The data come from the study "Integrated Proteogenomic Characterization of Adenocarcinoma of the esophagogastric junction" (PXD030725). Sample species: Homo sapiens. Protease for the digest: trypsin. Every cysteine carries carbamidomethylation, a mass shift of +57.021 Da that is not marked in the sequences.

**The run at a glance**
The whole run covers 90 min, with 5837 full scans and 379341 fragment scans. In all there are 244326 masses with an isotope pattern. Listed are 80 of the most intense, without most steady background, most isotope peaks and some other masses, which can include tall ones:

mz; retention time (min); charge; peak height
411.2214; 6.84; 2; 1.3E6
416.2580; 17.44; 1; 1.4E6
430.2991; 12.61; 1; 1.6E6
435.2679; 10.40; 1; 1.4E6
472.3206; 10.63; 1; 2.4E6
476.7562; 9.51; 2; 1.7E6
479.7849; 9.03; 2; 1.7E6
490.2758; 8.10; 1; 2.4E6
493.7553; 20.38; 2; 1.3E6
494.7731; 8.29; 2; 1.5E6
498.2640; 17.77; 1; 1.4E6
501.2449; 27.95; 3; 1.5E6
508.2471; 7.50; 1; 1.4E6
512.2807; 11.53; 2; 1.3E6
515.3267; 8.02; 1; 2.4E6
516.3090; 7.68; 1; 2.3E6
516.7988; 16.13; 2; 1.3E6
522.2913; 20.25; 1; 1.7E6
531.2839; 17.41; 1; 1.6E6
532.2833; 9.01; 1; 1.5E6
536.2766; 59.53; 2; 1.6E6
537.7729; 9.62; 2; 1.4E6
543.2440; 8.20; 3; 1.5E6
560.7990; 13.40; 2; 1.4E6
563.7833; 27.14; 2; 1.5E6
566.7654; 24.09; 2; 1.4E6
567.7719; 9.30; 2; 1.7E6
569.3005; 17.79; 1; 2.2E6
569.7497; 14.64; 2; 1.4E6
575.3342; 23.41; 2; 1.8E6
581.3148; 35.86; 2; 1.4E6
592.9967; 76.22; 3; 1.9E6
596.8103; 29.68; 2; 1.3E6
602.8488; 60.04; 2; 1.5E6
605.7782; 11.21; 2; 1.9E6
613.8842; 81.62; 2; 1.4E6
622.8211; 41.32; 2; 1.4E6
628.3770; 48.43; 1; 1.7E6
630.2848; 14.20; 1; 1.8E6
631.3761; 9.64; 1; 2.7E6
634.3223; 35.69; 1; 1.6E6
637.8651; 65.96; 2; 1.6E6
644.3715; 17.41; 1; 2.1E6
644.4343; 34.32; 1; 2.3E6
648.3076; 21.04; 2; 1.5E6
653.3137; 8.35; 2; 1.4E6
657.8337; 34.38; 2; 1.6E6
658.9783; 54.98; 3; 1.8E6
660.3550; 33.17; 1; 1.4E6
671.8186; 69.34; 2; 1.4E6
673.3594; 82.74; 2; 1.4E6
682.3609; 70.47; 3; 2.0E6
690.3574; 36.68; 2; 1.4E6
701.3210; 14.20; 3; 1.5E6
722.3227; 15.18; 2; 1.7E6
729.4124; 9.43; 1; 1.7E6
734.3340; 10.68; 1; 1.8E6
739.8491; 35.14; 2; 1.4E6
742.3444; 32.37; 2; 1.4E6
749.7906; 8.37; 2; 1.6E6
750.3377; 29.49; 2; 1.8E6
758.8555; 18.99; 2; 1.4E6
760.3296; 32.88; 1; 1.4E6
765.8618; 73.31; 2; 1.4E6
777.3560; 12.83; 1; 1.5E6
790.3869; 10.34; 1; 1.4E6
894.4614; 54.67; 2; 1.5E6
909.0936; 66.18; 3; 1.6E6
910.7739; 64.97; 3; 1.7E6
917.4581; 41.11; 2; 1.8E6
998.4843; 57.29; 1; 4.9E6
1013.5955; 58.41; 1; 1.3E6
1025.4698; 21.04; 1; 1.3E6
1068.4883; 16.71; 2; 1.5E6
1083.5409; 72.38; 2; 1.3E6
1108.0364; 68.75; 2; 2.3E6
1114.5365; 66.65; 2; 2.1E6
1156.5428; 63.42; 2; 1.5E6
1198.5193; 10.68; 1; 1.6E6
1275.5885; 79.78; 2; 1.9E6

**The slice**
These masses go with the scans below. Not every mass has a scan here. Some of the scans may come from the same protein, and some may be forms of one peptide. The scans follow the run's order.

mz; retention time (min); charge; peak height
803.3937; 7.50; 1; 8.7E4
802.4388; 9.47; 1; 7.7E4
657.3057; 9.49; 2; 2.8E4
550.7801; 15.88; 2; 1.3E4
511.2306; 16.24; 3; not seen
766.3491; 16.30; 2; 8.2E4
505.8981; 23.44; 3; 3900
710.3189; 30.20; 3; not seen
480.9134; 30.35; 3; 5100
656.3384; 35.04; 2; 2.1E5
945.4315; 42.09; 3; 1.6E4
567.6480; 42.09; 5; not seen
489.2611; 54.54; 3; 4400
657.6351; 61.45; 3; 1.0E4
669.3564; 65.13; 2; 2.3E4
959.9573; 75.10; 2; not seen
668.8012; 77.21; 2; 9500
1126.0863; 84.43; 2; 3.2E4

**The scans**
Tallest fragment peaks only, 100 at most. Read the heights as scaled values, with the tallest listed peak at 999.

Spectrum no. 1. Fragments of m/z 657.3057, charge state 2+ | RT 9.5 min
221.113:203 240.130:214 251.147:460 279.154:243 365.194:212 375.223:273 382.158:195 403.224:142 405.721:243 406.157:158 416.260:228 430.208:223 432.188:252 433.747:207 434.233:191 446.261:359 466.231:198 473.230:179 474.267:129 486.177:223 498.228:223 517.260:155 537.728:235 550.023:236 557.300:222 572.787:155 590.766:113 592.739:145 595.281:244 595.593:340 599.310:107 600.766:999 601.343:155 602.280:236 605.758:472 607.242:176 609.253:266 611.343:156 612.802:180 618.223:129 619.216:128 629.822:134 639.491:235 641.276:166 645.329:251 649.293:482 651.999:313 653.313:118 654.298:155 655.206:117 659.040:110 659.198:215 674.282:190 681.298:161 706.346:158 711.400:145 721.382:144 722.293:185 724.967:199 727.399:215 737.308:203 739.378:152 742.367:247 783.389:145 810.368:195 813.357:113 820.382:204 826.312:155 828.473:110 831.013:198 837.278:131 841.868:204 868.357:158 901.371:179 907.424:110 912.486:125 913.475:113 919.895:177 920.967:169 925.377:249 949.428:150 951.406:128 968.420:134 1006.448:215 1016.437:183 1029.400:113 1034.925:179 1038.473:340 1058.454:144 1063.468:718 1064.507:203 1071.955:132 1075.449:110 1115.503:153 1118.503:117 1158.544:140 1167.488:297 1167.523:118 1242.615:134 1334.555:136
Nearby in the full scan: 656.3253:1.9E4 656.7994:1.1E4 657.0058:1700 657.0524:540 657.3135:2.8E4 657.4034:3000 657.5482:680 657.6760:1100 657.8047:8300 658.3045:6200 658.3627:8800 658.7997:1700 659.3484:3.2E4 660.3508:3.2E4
Peak annotations: 375.22 is y3 +VEK; 446.26 is y4 +A; 820.38 is y7 +DQM; 949.43 is y8 +E; 1063.47 is y9 +N; 600.77 is y10++ +H; 251.15 is b2 +LH; 365.19 is b3 +N; 609.25 is b5 +ED; 737.31 is b6 +Q; 868.36 is b7 +M; 1038.47 is b9 +AV; 1167.52 is b10 +E; 430.21 is int(QMAV)
ID: LHNEDQMAVEK (high)

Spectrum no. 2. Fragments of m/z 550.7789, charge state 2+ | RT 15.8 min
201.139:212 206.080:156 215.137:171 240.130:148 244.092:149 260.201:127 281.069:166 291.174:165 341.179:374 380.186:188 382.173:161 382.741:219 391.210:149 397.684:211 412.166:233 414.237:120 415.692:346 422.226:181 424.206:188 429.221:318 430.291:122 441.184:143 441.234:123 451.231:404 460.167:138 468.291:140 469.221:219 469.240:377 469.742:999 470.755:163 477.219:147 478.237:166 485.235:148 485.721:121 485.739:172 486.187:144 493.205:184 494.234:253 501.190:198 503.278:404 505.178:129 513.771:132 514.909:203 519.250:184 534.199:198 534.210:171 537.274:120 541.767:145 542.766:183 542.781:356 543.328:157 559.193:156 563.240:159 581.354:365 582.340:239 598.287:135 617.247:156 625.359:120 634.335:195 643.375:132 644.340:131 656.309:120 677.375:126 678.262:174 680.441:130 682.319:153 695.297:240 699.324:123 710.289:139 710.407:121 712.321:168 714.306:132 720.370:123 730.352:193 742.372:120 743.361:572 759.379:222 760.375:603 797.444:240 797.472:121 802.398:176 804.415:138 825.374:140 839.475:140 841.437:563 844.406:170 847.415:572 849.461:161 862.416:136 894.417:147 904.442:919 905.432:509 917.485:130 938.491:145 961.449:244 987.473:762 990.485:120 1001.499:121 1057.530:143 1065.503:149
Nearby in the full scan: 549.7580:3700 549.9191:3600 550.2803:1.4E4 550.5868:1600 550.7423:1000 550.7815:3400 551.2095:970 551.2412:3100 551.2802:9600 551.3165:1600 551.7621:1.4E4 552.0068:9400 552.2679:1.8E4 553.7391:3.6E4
Peak annotations: 260.20 is y2 +IK; 503.28 is y4 +DQ; 760.38 is y6 +QE; 847.42 is y7 +S; 424.21 is y7++; 904.44 is y8 +G; 961.45 is y9 +G; 341.18 is b4; 469.24 is b5 +Q; 598.29 is b6 +E; 742.37 is y6-H2O; 743.36 is y6-NH3; 415.69 is y7-NH3++; 451.23 is b5-H2O; 695.30 is b7-H2O; 541.77 is parent-H2O++; 460.17 is int(SQED); 501.19 is int(QEDQ)
ID: [Delta:H(2)C(2)]-LGGSQEDQIK (medium)

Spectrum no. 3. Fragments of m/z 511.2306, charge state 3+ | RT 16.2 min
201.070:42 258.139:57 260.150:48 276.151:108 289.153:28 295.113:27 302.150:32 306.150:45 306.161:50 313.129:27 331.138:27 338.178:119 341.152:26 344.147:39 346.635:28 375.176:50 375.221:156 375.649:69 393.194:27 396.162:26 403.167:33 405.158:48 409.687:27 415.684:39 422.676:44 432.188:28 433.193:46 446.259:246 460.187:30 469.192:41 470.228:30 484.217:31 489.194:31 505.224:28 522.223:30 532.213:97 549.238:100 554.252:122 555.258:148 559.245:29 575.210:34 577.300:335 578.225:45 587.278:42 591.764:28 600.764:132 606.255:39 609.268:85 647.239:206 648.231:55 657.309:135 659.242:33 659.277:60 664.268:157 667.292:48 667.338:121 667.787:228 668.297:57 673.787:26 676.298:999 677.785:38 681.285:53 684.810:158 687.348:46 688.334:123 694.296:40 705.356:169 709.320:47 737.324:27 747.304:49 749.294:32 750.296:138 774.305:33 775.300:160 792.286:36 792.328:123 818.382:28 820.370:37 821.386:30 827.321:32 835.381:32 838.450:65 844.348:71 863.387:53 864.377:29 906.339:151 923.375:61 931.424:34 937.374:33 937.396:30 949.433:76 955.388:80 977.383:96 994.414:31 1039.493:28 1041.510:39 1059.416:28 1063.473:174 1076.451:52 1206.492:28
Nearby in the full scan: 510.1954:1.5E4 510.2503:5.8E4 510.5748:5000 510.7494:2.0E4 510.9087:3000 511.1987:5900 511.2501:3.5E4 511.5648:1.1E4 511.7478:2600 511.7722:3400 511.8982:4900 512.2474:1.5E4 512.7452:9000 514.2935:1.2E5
Compared with scan 1, the neutral mass is about 218.07 Da heavier. The peaks in common include that scan's y3, y4, y8, y9 and y10++. Shifted by that mass: that scan's b5 to 827.32 (b6 here), b6 to 955.39 (b7 here).
Peak annotations: 276.15 is y2 +EK; 375.22 is y3 +V; 446.26 is y4 +A; 577.30 is y5 +M; 289.15 is y5++; 705.36 is y6 +Q; 949.43 is y8 +ED; 1063.47 is y9 +N; 600.76 is y10++ +H; 657.31 is y11++ +L; 827.32 is b6; 955.39 is b7 +Q; 687.35 is y6-H2O; 688.33 is y6-NH3; 931.42 is y8-H2O; 591.76 is y10-H2O++; 694.30 is b5-H2O; 405.16 is b6-H2O++; 937.37 is b7-H2O; 469.19 is b7-H2O++; 505.22 is parent-H2O+++; 302.15 is int(MAV)
ID: W[Dioxidation]LHNEDQMAVEK (fairly high)

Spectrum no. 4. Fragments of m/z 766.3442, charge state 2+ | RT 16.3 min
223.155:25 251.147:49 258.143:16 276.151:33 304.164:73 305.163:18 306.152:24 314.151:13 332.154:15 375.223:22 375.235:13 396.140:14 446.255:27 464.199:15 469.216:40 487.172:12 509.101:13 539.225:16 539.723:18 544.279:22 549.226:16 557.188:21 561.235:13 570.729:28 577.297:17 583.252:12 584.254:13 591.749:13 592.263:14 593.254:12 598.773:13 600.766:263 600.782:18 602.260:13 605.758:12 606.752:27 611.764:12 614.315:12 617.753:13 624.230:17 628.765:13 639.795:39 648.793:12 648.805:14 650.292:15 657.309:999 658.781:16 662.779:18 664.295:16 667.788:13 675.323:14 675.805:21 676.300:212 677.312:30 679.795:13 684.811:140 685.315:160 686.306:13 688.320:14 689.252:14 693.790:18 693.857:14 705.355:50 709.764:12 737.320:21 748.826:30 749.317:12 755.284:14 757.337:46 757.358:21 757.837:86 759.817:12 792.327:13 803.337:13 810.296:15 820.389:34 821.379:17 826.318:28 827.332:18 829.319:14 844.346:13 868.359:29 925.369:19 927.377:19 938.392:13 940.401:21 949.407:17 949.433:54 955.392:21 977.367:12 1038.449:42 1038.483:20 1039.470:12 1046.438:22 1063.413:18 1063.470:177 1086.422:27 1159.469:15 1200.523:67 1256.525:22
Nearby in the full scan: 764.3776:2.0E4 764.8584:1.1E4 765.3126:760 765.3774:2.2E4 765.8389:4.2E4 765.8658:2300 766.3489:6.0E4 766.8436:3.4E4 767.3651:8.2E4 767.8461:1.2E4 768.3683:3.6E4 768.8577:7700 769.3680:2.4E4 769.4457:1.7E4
Same neutral mass as scan 3, in a different charge state and at about the same time. The peaks in common include scan 3's y3, y4, y5, y6, y8, y9, y10++ and y11++.
Peak annotations: 276.15 is y2 +EK; 375.22 is y3 +V; 446.26 is y4 +A; 577.30 is y5 +M; 705.36 is y6 +Q; 820.39 is y7 +D; 949.43 is y8 +E; 1063.47 is y9 +N; 1200.52 is y10 +H; 600.77 is y10++; 657.31 is y11++ +L; 332.15 is b2 +W[Dioxidation]L; 469.22 is b3 +H; 583.25 is b4 +N; 827.33 is b6 +ED; 955.39 is b7 +Q; 1086.42 is b8 +M; 1256.53 is b10 +AV; 628.77 is b10++; 258.14 is y2-H2O; 688.32 is y6-NH3; 1046.44 is y9-NH3; 591.75 is y10-H2O++; 592.26 is y10-NH3++; 648.79 is y11-NH3++; 314.15 is b2-H2O; 810.30 is b6-NH3; 570.73 is b9-NH3++; 304.16 is a2; 757.34 is parent-H2O++; 757.84 is parent-NH3++; 223.16 is int(LH-CO); 251.15 is int(LH); 487.17 is int(NEDQ)
ID: W[Dioxidation]LHNEDQMAVEK (fairly high)

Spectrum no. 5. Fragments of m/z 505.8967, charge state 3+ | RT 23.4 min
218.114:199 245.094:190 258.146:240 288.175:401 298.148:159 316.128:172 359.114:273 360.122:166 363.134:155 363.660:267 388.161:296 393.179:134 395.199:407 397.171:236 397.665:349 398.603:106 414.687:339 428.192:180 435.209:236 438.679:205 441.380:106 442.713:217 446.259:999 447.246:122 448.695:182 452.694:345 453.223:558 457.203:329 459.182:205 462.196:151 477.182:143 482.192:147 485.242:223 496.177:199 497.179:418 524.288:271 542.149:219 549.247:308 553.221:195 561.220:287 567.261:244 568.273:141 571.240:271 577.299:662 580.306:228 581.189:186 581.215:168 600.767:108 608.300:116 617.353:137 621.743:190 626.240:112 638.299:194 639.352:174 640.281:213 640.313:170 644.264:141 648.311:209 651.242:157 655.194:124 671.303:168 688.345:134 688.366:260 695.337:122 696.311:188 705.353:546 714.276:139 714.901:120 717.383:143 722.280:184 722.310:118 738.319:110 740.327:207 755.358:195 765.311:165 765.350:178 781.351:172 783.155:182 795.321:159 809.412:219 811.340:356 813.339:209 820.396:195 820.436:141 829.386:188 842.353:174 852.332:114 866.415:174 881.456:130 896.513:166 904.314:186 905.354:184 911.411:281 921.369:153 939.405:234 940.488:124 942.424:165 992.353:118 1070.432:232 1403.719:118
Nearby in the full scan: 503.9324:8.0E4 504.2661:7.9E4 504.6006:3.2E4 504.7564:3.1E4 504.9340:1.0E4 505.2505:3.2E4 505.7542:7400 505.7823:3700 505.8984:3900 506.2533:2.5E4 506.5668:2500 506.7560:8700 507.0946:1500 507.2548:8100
Relative to scan 3, this peptide measures about 16.00 Da lighter. Shared peaks include that scan's y4, y5, y6 and y10++. Shifted by that mass: scan 3's b7 to 939.41.
Peak annotations: 446.26 is y4; 577.30 is y5 +M; 705.35 is y6 +Q; 820.40 is y7 +D; 600.77 is y10++ +HNE; 453.22 is b3 +W[Oxidation]LH; 567.26 is b4 +N; 696.31 is b5 +E; 811.34 is b6 +D; 939.41 is b7 +Q; 1070.43 is b8 +M; 571.24 is b9++ +A; 258.15 is y2-H2O; 688.35 is y6-NH3; 648.31 is y11-H2O++; 435.21 is b3-H2O; 218.11 is b3-H2O++; 549.25 is b4-H2O; 397.17 is b6-H2O++; 397.67 is b6-NH3++; 921.37 is b7-H2O; 288.18 is a2; 496.18 is int(HNED)
ID: W[Oxidation]LHNEDQMAVEK (medium)

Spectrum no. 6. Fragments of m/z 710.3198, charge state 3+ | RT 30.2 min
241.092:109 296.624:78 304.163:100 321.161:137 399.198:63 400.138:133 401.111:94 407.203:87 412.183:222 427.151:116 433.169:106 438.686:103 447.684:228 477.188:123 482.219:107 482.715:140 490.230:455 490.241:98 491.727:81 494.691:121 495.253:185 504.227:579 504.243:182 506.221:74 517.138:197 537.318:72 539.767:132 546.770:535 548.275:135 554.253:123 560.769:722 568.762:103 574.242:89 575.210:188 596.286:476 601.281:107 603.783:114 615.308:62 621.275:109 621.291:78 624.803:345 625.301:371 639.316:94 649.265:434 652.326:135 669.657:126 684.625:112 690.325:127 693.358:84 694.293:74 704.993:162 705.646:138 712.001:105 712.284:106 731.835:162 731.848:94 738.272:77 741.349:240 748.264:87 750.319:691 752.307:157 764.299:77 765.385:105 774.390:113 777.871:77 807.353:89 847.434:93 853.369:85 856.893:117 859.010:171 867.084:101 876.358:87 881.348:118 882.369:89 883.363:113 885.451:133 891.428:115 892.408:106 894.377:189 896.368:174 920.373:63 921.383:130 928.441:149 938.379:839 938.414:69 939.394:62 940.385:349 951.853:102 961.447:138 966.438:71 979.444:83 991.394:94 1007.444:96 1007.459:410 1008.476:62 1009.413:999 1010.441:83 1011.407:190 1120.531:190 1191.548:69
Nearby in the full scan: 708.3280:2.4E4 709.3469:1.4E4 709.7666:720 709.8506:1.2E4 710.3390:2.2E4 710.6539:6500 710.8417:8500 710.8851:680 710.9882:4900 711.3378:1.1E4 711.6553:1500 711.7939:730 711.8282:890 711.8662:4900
Peak annotations: 304.16 is y2 +ER; 296.62 is y4++ +QC; 649.27 is y5 +G; 750.32 is y6 +T; 881.35 is y7 +M; 938.38 is y8 +G; 1009.41 is y9 +A; 894.38 is b8; 447.68 is b8++; 1007.46 is b9 +L; 504.23 is b9++; 1120.53 is b10 +I; 560.77 is b10++; 1191.55 is b11 +A; 596.29 is b11++; 624.80 is b12++ +G; 690.33 is b13++ +M; 574.24 is y4-H2O; 575.21 is y4-NH3; 920.37 is y8-H2O; 991.39 is y9-H2O; 876.36 is b8-H2O; 438.69 is b8-H2O++; 731.85 is b14-H2O++; 625.30 is b12++ iso1
ID: GVMMHHSNLIAGMTGQCER (high)

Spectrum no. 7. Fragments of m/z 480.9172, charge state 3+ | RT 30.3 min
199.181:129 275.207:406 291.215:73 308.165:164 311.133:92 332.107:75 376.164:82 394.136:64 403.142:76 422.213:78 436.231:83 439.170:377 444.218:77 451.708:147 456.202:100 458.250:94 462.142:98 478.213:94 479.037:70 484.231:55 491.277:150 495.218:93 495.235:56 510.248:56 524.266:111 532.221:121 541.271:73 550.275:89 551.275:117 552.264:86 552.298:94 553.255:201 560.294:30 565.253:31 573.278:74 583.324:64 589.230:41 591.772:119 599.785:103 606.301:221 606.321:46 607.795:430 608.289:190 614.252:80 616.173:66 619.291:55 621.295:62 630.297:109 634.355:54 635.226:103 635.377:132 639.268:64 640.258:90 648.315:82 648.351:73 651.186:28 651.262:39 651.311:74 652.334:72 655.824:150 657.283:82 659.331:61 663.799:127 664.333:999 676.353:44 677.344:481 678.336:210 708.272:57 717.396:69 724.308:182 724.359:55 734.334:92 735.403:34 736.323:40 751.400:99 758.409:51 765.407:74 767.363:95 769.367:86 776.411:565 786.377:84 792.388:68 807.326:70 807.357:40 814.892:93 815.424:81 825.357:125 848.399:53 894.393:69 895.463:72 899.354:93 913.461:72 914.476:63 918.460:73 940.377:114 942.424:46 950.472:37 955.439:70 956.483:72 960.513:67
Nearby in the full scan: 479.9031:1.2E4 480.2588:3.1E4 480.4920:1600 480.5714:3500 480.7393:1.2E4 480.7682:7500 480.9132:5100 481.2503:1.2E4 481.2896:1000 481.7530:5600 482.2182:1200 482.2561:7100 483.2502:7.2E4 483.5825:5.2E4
Peak annotations: 275.21 is y2 +KK; 491.28 is y4 +TD; 606.30 is y5 +N[Deamidated]; 677.34 is y6 +A; 776.41 is y7 +V; 913.46 is y8 +H; 550.28 is y9++ +W; 607.80 is y10++ +D; 664.33 is y11++ +L; 950.47 is b8; 659.33 is y6-H2O; 758.41 is y7-H2O; 895.46 is y8-H2O; 541.27 is y9-H2O++; 655.82 is y11-NH3++; 199.18 is a2; 332.11 is int(N[Deamidated]TD); 403.14 is int(AN[Deamidated]TD); 439.17 is int(DWH)
ID: ILDWHVAN[Deamidated]TDKK (high)

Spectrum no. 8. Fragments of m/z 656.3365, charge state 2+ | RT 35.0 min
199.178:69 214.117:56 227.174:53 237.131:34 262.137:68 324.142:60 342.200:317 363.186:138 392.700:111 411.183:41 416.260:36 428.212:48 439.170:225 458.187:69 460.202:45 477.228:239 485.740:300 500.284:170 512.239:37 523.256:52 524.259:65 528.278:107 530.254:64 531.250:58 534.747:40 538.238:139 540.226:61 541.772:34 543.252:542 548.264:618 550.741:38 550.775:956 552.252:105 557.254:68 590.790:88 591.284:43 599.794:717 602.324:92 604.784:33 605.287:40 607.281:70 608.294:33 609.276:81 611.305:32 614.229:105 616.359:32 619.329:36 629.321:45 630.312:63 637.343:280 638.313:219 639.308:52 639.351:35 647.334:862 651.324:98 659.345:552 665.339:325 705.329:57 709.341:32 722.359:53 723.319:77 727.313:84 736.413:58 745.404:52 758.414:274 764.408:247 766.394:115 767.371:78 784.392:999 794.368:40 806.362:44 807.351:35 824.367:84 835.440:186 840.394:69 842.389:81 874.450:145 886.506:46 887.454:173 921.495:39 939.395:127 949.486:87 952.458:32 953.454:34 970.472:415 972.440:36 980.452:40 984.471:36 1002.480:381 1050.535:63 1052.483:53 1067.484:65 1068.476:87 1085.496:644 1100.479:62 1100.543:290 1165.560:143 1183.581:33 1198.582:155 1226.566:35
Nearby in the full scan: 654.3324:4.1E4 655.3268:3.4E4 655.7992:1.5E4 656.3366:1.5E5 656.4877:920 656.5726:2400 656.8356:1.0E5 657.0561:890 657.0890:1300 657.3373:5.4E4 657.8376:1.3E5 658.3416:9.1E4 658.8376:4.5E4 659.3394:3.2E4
Against scan 7, this peptide measures about 129.07 Da lighter. Moved by the same mass, divided by the ion's charge: that scan's y5 to 477.23 (y4 here), y6 to 548.26 (y5 here), y7 to 647.33 (y6 here), y8 to 784.39 (y7 here), y9++ to 485.74 (y8++ here).
Peak annotations: 262.14 is y2 +DK; 363.19 is y3 +T; 477.23 is y4 +N; 548.26 is y5 +A; 647.33 is y6 +V; 784.39 is y7 +H; 392.70 is y7++; 970.47 is y8 +W; 485.74 is y8++; 1085.50 is y9 +D; 543.25 is y9++; 1198.58 is y10 +L; 599.79 is y10++; 227.17 is b2 +IL; 342.20 is b3 +D; 528.28 is b4 +W; 665.34 is b5 +H; 764.41 is b6 +V; 835.44 is b7 +A; 949.49 is b8 +N; 1050.54 is b9 +T; 1165.56 is b10 +D; 460.20 is y4-NH3; 530.25 is y5-H2O; 629.32 is y6-H2O; 630.31 is y6-NH3; 767.37 is y7-NH3; 952.46 is y8-H2O; 953.45 is y8-NH3; 1067.48 is y9-H2O; 1068.48 is y9-NH3; 590.79 is y10-H2O++; 591.28 is y10-NH3++; 199.18 is a2; 500.28 is a4; 637.34 is a5; 736.41 is a6; 921.50 is a8; 324.14 is int(WH); 439.17 is int(DWH); 538.24 is int(DWHV); 552.25 is int(LDWH)
ID: ILDWHVANTDK (high)

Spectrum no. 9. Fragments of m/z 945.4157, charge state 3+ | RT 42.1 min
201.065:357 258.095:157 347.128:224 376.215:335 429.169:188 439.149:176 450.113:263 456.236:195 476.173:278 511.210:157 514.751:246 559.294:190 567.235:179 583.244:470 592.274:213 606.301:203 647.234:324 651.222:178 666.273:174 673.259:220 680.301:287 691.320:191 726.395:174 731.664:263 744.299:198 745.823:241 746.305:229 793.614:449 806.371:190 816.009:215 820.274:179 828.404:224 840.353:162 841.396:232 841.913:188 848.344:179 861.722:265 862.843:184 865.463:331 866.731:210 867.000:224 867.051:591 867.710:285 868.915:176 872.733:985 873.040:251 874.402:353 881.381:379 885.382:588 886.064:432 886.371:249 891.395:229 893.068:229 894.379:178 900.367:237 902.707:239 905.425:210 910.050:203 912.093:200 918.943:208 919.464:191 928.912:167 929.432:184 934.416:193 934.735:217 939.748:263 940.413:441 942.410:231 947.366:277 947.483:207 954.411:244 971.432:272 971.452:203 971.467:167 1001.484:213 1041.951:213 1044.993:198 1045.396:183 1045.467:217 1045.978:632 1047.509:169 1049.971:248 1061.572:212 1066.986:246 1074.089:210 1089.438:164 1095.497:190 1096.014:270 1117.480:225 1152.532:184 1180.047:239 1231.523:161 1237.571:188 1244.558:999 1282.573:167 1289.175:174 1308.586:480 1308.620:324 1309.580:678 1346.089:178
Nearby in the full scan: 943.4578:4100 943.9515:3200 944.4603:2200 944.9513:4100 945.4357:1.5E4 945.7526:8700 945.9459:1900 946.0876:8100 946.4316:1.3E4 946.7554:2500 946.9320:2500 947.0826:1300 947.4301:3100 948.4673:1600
Peak annotations: no assignments
ID: not identified

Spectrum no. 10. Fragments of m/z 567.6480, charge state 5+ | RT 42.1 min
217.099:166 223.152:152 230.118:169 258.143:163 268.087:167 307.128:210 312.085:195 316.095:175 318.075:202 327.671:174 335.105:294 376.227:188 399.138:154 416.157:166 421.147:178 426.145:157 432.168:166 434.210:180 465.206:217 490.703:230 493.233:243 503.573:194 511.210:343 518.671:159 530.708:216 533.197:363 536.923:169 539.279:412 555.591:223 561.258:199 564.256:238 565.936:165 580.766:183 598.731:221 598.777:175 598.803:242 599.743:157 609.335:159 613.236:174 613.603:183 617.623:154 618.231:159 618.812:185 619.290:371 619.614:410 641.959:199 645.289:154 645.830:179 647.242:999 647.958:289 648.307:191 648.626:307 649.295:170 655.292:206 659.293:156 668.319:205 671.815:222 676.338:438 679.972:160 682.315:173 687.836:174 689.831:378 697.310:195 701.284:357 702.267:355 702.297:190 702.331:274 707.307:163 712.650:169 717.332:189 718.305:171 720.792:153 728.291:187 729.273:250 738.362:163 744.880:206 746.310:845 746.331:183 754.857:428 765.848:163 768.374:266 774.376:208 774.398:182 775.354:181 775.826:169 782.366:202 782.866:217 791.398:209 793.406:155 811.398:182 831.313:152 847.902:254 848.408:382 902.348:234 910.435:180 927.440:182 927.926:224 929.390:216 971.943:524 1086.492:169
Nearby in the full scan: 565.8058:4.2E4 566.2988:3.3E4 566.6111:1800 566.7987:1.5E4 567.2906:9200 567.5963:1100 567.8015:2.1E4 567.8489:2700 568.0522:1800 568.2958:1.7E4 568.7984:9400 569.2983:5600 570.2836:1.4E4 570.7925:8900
Peak annotations: 539.28 is y4; 676.34 is y5 +H; 927.44 is y7 +HN; 754.86 is y12++; 503.57 is y12+++; 847.90 is y14++ +SV; 927.93 is y15++ +C; 647.96 is y16+++ +S; 533.20 is b4; 647.24 is b5 +N; 746.31 is b6 +V; 258.14 is y2-NH3; 746.33 is y12-NH3++; 728.29 is b6-H2O; 729.27 is b6-NH3; 564.26 is parent-NH3^5; 848.41 is y14++ iso1
ID: W[Dioxidation]QEGNVFSCSVMHEALHNHYTQK (very low)

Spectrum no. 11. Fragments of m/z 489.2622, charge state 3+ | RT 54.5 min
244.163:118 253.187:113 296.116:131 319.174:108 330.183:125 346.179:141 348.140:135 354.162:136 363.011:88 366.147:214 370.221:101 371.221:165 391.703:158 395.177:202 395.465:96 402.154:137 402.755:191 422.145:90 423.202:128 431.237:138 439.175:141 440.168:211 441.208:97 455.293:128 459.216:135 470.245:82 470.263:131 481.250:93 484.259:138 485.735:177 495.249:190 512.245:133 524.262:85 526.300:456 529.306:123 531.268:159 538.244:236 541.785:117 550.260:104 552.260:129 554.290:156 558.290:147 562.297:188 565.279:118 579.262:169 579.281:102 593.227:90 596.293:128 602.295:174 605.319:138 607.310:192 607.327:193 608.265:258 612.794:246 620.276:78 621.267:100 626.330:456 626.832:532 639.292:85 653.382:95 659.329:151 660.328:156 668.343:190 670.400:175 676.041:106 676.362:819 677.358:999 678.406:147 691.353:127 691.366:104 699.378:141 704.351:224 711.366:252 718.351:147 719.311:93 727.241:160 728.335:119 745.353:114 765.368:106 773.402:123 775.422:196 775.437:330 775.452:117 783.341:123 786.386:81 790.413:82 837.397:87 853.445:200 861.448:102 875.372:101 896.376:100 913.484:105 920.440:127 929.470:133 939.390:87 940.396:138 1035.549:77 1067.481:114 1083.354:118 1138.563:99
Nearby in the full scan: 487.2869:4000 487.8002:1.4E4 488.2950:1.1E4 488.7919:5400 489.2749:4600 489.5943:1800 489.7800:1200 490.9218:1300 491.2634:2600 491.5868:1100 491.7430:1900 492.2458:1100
Peak annotations: 605.32 is y5; 676.36 is y6 +A; 775.44 is y7 +V; 607.31 is y10++ +DWH; 253.19 is b2 +[Delta:H(2)C(2)]-IL; 554.29 is b4 +DW; 691.35 is b5 +H; 346.18 is b5++; 790.41 is b6 +V; 861.45 is b7 +A; 431.24 is b7++; 596.29 is b10++ +NTD; 660.33 is b11++ +K; 659.33 is y6-NH3; 526.30 is a4
ID: [Delta:H(2)C(2)]-ILDWHVANTDKK (fairly high)

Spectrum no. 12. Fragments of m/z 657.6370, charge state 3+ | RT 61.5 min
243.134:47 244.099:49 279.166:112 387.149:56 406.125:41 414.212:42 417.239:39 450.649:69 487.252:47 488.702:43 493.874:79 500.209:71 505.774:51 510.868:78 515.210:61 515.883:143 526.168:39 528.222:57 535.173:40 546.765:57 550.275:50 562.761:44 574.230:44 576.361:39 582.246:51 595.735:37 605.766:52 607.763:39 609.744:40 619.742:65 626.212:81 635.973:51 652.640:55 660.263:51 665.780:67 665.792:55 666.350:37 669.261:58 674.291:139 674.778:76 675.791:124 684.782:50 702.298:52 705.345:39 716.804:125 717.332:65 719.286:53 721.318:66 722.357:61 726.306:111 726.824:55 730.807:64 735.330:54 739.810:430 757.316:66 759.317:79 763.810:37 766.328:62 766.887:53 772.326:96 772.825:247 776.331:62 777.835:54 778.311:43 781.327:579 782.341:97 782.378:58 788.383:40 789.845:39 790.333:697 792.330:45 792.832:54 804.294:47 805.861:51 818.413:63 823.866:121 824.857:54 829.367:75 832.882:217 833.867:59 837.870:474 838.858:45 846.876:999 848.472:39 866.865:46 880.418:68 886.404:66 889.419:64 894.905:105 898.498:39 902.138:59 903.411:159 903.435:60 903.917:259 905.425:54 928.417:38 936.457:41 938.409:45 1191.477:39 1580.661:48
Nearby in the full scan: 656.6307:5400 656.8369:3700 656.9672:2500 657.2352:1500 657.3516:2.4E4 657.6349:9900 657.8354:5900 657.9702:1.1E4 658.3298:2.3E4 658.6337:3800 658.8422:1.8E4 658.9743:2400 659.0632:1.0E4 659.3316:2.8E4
Peak annotations: 279.17 is y2 +LF; 243.13 is b2 +EL; 766.33 is b6; 674.29 is b11++; 739.81 is b12++ +M; 790.33 is b13++ +T; 846.88 is b14++ +L; 903.41 is b15++ +L; 665.78 is b11-NH3++; 730.81 is b12-H2O++; 781.33 is b13-H2O++; 837.87 is b14-H2O++; 894.91 is b15-NH3++; 387.15 is int(EEQ); 903.92 is b15++ iso1
ID: ELEEQHGIHCNMTLLF (high)

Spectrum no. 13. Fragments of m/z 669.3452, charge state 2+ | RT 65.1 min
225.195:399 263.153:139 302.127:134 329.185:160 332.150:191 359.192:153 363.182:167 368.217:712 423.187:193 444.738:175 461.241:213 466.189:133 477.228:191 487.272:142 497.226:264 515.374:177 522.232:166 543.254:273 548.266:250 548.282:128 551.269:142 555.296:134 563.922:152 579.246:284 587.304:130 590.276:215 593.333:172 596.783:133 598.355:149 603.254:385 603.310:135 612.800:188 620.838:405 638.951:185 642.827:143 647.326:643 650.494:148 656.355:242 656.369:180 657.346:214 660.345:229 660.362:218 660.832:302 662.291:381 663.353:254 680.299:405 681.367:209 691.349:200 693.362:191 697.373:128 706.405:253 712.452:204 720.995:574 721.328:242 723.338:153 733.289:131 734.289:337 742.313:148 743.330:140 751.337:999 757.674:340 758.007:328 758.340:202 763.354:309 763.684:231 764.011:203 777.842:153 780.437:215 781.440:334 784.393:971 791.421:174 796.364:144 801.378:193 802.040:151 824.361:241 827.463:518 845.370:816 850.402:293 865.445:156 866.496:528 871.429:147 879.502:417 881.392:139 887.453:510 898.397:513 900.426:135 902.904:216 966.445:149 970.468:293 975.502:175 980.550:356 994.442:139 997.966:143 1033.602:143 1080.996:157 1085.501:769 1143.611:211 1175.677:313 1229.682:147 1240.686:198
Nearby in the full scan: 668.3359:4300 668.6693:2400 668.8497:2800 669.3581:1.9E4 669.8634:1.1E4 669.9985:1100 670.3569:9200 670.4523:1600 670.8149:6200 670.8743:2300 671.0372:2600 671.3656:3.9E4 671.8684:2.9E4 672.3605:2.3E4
Relative to scan 8, this peptide measures about 26.02 Da heavier. The peaks in common include scan 8's y3, y4, y5, y6, y7, y8, y9 and y9++. Moved by the same mass: scan 8's b3 to 368.22, b5 to 691.35, b8 to 975.50.
Peak annotations: 363.18 is y3 +TDK; 477.23 is y4 +N; 548.27 is y5 +A; 647.33 is y6 +V; 784.39 is y7 +H; 970.47 is y8 +W; 1085.50 is y9 +D; 543.25 is y9++; 368.22 is b3 +[Delta:H(2)C(2)]-ILD; 691.35 is b5 +WH; 975.50 is b8 +VAN; 225.20 is a2; 660.35 is parent-H2O++; 660.83 is parent-NH3++
ID: [Delta:H(2)C(2)]-ILDWHVANTDK (low)

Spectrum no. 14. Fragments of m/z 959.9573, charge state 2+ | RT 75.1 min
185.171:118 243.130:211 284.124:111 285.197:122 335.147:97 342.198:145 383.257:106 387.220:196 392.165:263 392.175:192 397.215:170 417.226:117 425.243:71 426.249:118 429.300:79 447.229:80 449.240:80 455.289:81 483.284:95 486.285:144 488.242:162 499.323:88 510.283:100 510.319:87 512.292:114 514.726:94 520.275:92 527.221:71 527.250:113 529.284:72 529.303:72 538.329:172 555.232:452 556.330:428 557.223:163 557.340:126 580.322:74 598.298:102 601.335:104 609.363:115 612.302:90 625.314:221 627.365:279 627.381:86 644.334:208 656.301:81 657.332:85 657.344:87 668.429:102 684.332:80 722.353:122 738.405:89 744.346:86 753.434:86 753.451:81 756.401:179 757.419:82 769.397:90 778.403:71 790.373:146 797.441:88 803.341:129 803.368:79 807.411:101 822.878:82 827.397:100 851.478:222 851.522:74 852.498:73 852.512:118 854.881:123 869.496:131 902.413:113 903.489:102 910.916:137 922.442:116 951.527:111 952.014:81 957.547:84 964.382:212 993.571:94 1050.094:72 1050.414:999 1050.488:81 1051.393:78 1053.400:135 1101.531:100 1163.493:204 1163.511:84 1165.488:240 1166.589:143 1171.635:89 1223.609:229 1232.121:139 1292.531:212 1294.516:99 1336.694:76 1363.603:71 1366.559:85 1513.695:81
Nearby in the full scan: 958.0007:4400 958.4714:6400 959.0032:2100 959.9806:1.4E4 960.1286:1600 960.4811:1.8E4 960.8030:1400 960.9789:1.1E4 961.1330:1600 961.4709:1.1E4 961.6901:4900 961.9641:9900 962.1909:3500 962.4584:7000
Peak annotations: 335.15 is y2 +CR; 392.18 is y3 +G; 555.23 is y4 +Y; 803.34 is y6 +FT; 1050.41 is y8 +SC; 1163.49 is y9 +I; 1292.53 is y10 +E; 1363.60 is y11 +A; 342.20 is b3 +VLE; 455.29 is b4 +L; 556.33 is b5 +T; 627.37 is b6 +A; 756.40 is b7 +E; 869.50 is b8 +I; 538.33 is b5-H2O; 609.36 is b6-H2O; 738.41 is b7-H2O; 851.48 is b8-H2O
ID: VLELTAEISCFTYGCR (high)

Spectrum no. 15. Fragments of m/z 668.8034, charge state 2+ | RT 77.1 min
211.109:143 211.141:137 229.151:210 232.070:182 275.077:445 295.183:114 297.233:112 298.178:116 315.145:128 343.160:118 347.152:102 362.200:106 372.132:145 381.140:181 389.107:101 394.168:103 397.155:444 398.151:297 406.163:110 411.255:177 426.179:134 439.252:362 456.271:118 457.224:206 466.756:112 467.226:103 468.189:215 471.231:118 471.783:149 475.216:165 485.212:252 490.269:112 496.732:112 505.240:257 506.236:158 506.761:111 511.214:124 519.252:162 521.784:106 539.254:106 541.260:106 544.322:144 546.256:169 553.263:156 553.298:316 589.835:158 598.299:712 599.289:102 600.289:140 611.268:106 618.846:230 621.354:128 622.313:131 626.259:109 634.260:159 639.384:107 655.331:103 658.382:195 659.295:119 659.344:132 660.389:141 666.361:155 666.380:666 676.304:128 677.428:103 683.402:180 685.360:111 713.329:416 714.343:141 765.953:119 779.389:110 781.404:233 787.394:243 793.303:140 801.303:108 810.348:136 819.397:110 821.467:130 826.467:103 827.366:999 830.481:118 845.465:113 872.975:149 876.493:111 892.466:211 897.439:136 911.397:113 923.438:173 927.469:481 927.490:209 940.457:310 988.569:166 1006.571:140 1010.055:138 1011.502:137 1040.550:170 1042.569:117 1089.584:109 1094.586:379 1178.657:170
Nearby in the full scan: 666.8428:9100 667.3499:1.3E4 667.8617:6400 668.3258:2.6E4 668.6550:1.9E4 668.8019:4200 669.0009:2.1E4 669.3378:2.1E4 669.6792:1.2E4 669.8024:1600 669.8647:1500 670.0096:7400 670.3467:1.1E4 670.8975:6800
Peak annotations: 397.16 is y3 +CAF; 275.08 is b2 +NC; 372.13 is b3 +P; 485.21 is b4 +L; 598.30 is b5 +I; 713.33 is b6 +D; 827.37 is b7 +N; 940.46 is b8 +I; 468.19 is b4-NH3; 810.35 is b7-NH3; 923.44 is b8-NH3; 457.22 is a4; 343.16 is int(IDN); 439.25 is int(PLID); 553.30 is int(PLIDN); 666.38 is int(PLIDNI)
ID: NCPLIDNICAF (high)

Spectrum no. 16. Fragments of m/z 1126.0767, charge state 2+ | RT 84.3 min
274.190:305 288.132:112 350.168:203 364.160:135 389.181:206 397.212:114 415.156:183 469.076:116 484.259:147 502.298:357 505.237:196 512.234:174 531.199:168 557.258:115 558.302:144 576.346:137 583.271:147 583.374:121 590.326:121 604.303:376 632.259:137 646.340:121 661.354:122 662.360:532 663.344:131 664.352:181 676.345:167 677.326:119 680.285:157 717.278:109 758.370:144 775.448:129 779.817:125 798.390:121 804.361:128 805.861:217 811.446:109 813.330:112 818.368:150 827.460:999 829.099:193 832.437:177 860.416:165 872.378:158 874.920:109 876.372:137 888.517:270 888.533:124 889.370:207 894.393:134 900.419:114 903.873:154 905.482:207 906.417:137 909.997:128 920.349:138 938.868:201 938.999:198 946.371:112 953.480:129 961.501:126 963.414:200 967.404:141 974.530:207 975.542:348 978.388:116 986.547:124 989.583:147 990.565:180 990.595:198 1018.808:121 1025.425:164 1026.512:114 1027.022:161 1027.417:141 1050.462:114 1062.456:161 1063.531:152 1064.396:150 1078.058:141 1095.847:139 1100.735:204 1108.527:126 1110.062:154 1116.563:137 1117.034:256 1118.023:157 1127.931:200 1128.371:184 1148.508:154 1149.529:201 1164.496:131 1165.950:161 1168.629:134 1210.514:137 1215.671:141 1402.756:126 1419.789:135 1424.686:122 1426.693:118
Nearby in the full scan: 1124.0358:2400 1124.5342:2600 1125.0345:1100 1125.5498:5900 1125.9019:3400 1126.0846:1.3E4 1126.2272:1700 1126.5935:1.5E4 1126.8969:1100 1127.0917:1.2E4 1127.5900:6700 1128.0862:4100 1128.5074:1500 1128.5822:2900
Peak annotations: 662.36 is y6; 775.45 is y7 +I; 888.53 is y8 +L; 989.58 is y9 +T; 505.24 is b5; 604.30 is b6 +V; 906.42 is b9 +ACA; 558.30 is y5-NH3; 288.13 is b3-H2O
ID: SFAQAVACAEAGVTLISPFVGR (medium)

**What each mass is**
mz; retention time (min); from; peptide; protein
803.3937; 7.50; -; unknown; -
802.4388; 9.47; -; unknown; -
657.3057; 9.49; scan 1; LHNEDQMAVEK; TALDO1
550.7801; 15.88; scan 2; [Delta:H(2)C(2)]-LGGSQEDQIK (uncertain); TALDO1, if the peptide is right
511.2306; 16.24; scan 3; W[Dioxidation]LHNEDQMAVEK; TALDO1
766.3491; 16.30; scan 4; W[Dioxidation]LHNEDQMAVEK; TALDO1
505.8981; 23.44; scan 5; W[Oxidation]LHNEDQMAVEK (uncertain); TALDO1, if the peptide is right
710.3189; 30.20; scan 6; GVMMHHSNLIAGMTGQCER; ACSL4
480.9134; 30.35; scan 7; ILDWHVAN[Deamidated]TDKK; TALDO1
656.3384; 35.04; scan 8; ILDWHVANTDK; TALDO1
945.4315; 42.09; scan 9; unknown; -
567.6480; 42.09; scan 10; W[Dioxidation]QEGNVFSCSVMHEALHNHYTQK (only a guess); IGHG4, if the peptide is right
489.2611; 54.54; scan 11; [Delta:H(2)C(2)]-ILDWHVANTDKK; TALDO1
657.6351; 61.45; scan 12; ELEEQHGIHCNMTLLF; TALDO1
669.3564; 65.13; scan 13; [Delta:H(2)C(2)]-ILDWHVANTDK (uncertain); TALDO1, if the peptide is right
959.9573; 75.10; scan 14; VLELTAEISCFTYGCR; ACSL4
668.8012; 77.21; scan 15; NCPLIDNICAF; ACSL4
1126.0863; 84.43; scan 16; SFAQAVACAEAGVTLISPFVGR (uncertain); TALDO1, if the peptide is right

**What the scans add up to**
- Scans 1, 3, 4, 7, 8, 11 and 12: 5 peptides of Transaldolase (TALDO1, P37837). These scans cover residues 155-170, 193-204 and 296-307 of its 337 residues. Scans 2, 5, 13 and 16 may belong here too.
- Scans 6, 14 and 15: 3 peptides of Long-chain-fatty-acid--CoA ligase 4 (ACSL4, O60488). These scans cover residues 287-305, 324-339 and 594-604 of its 711 residues.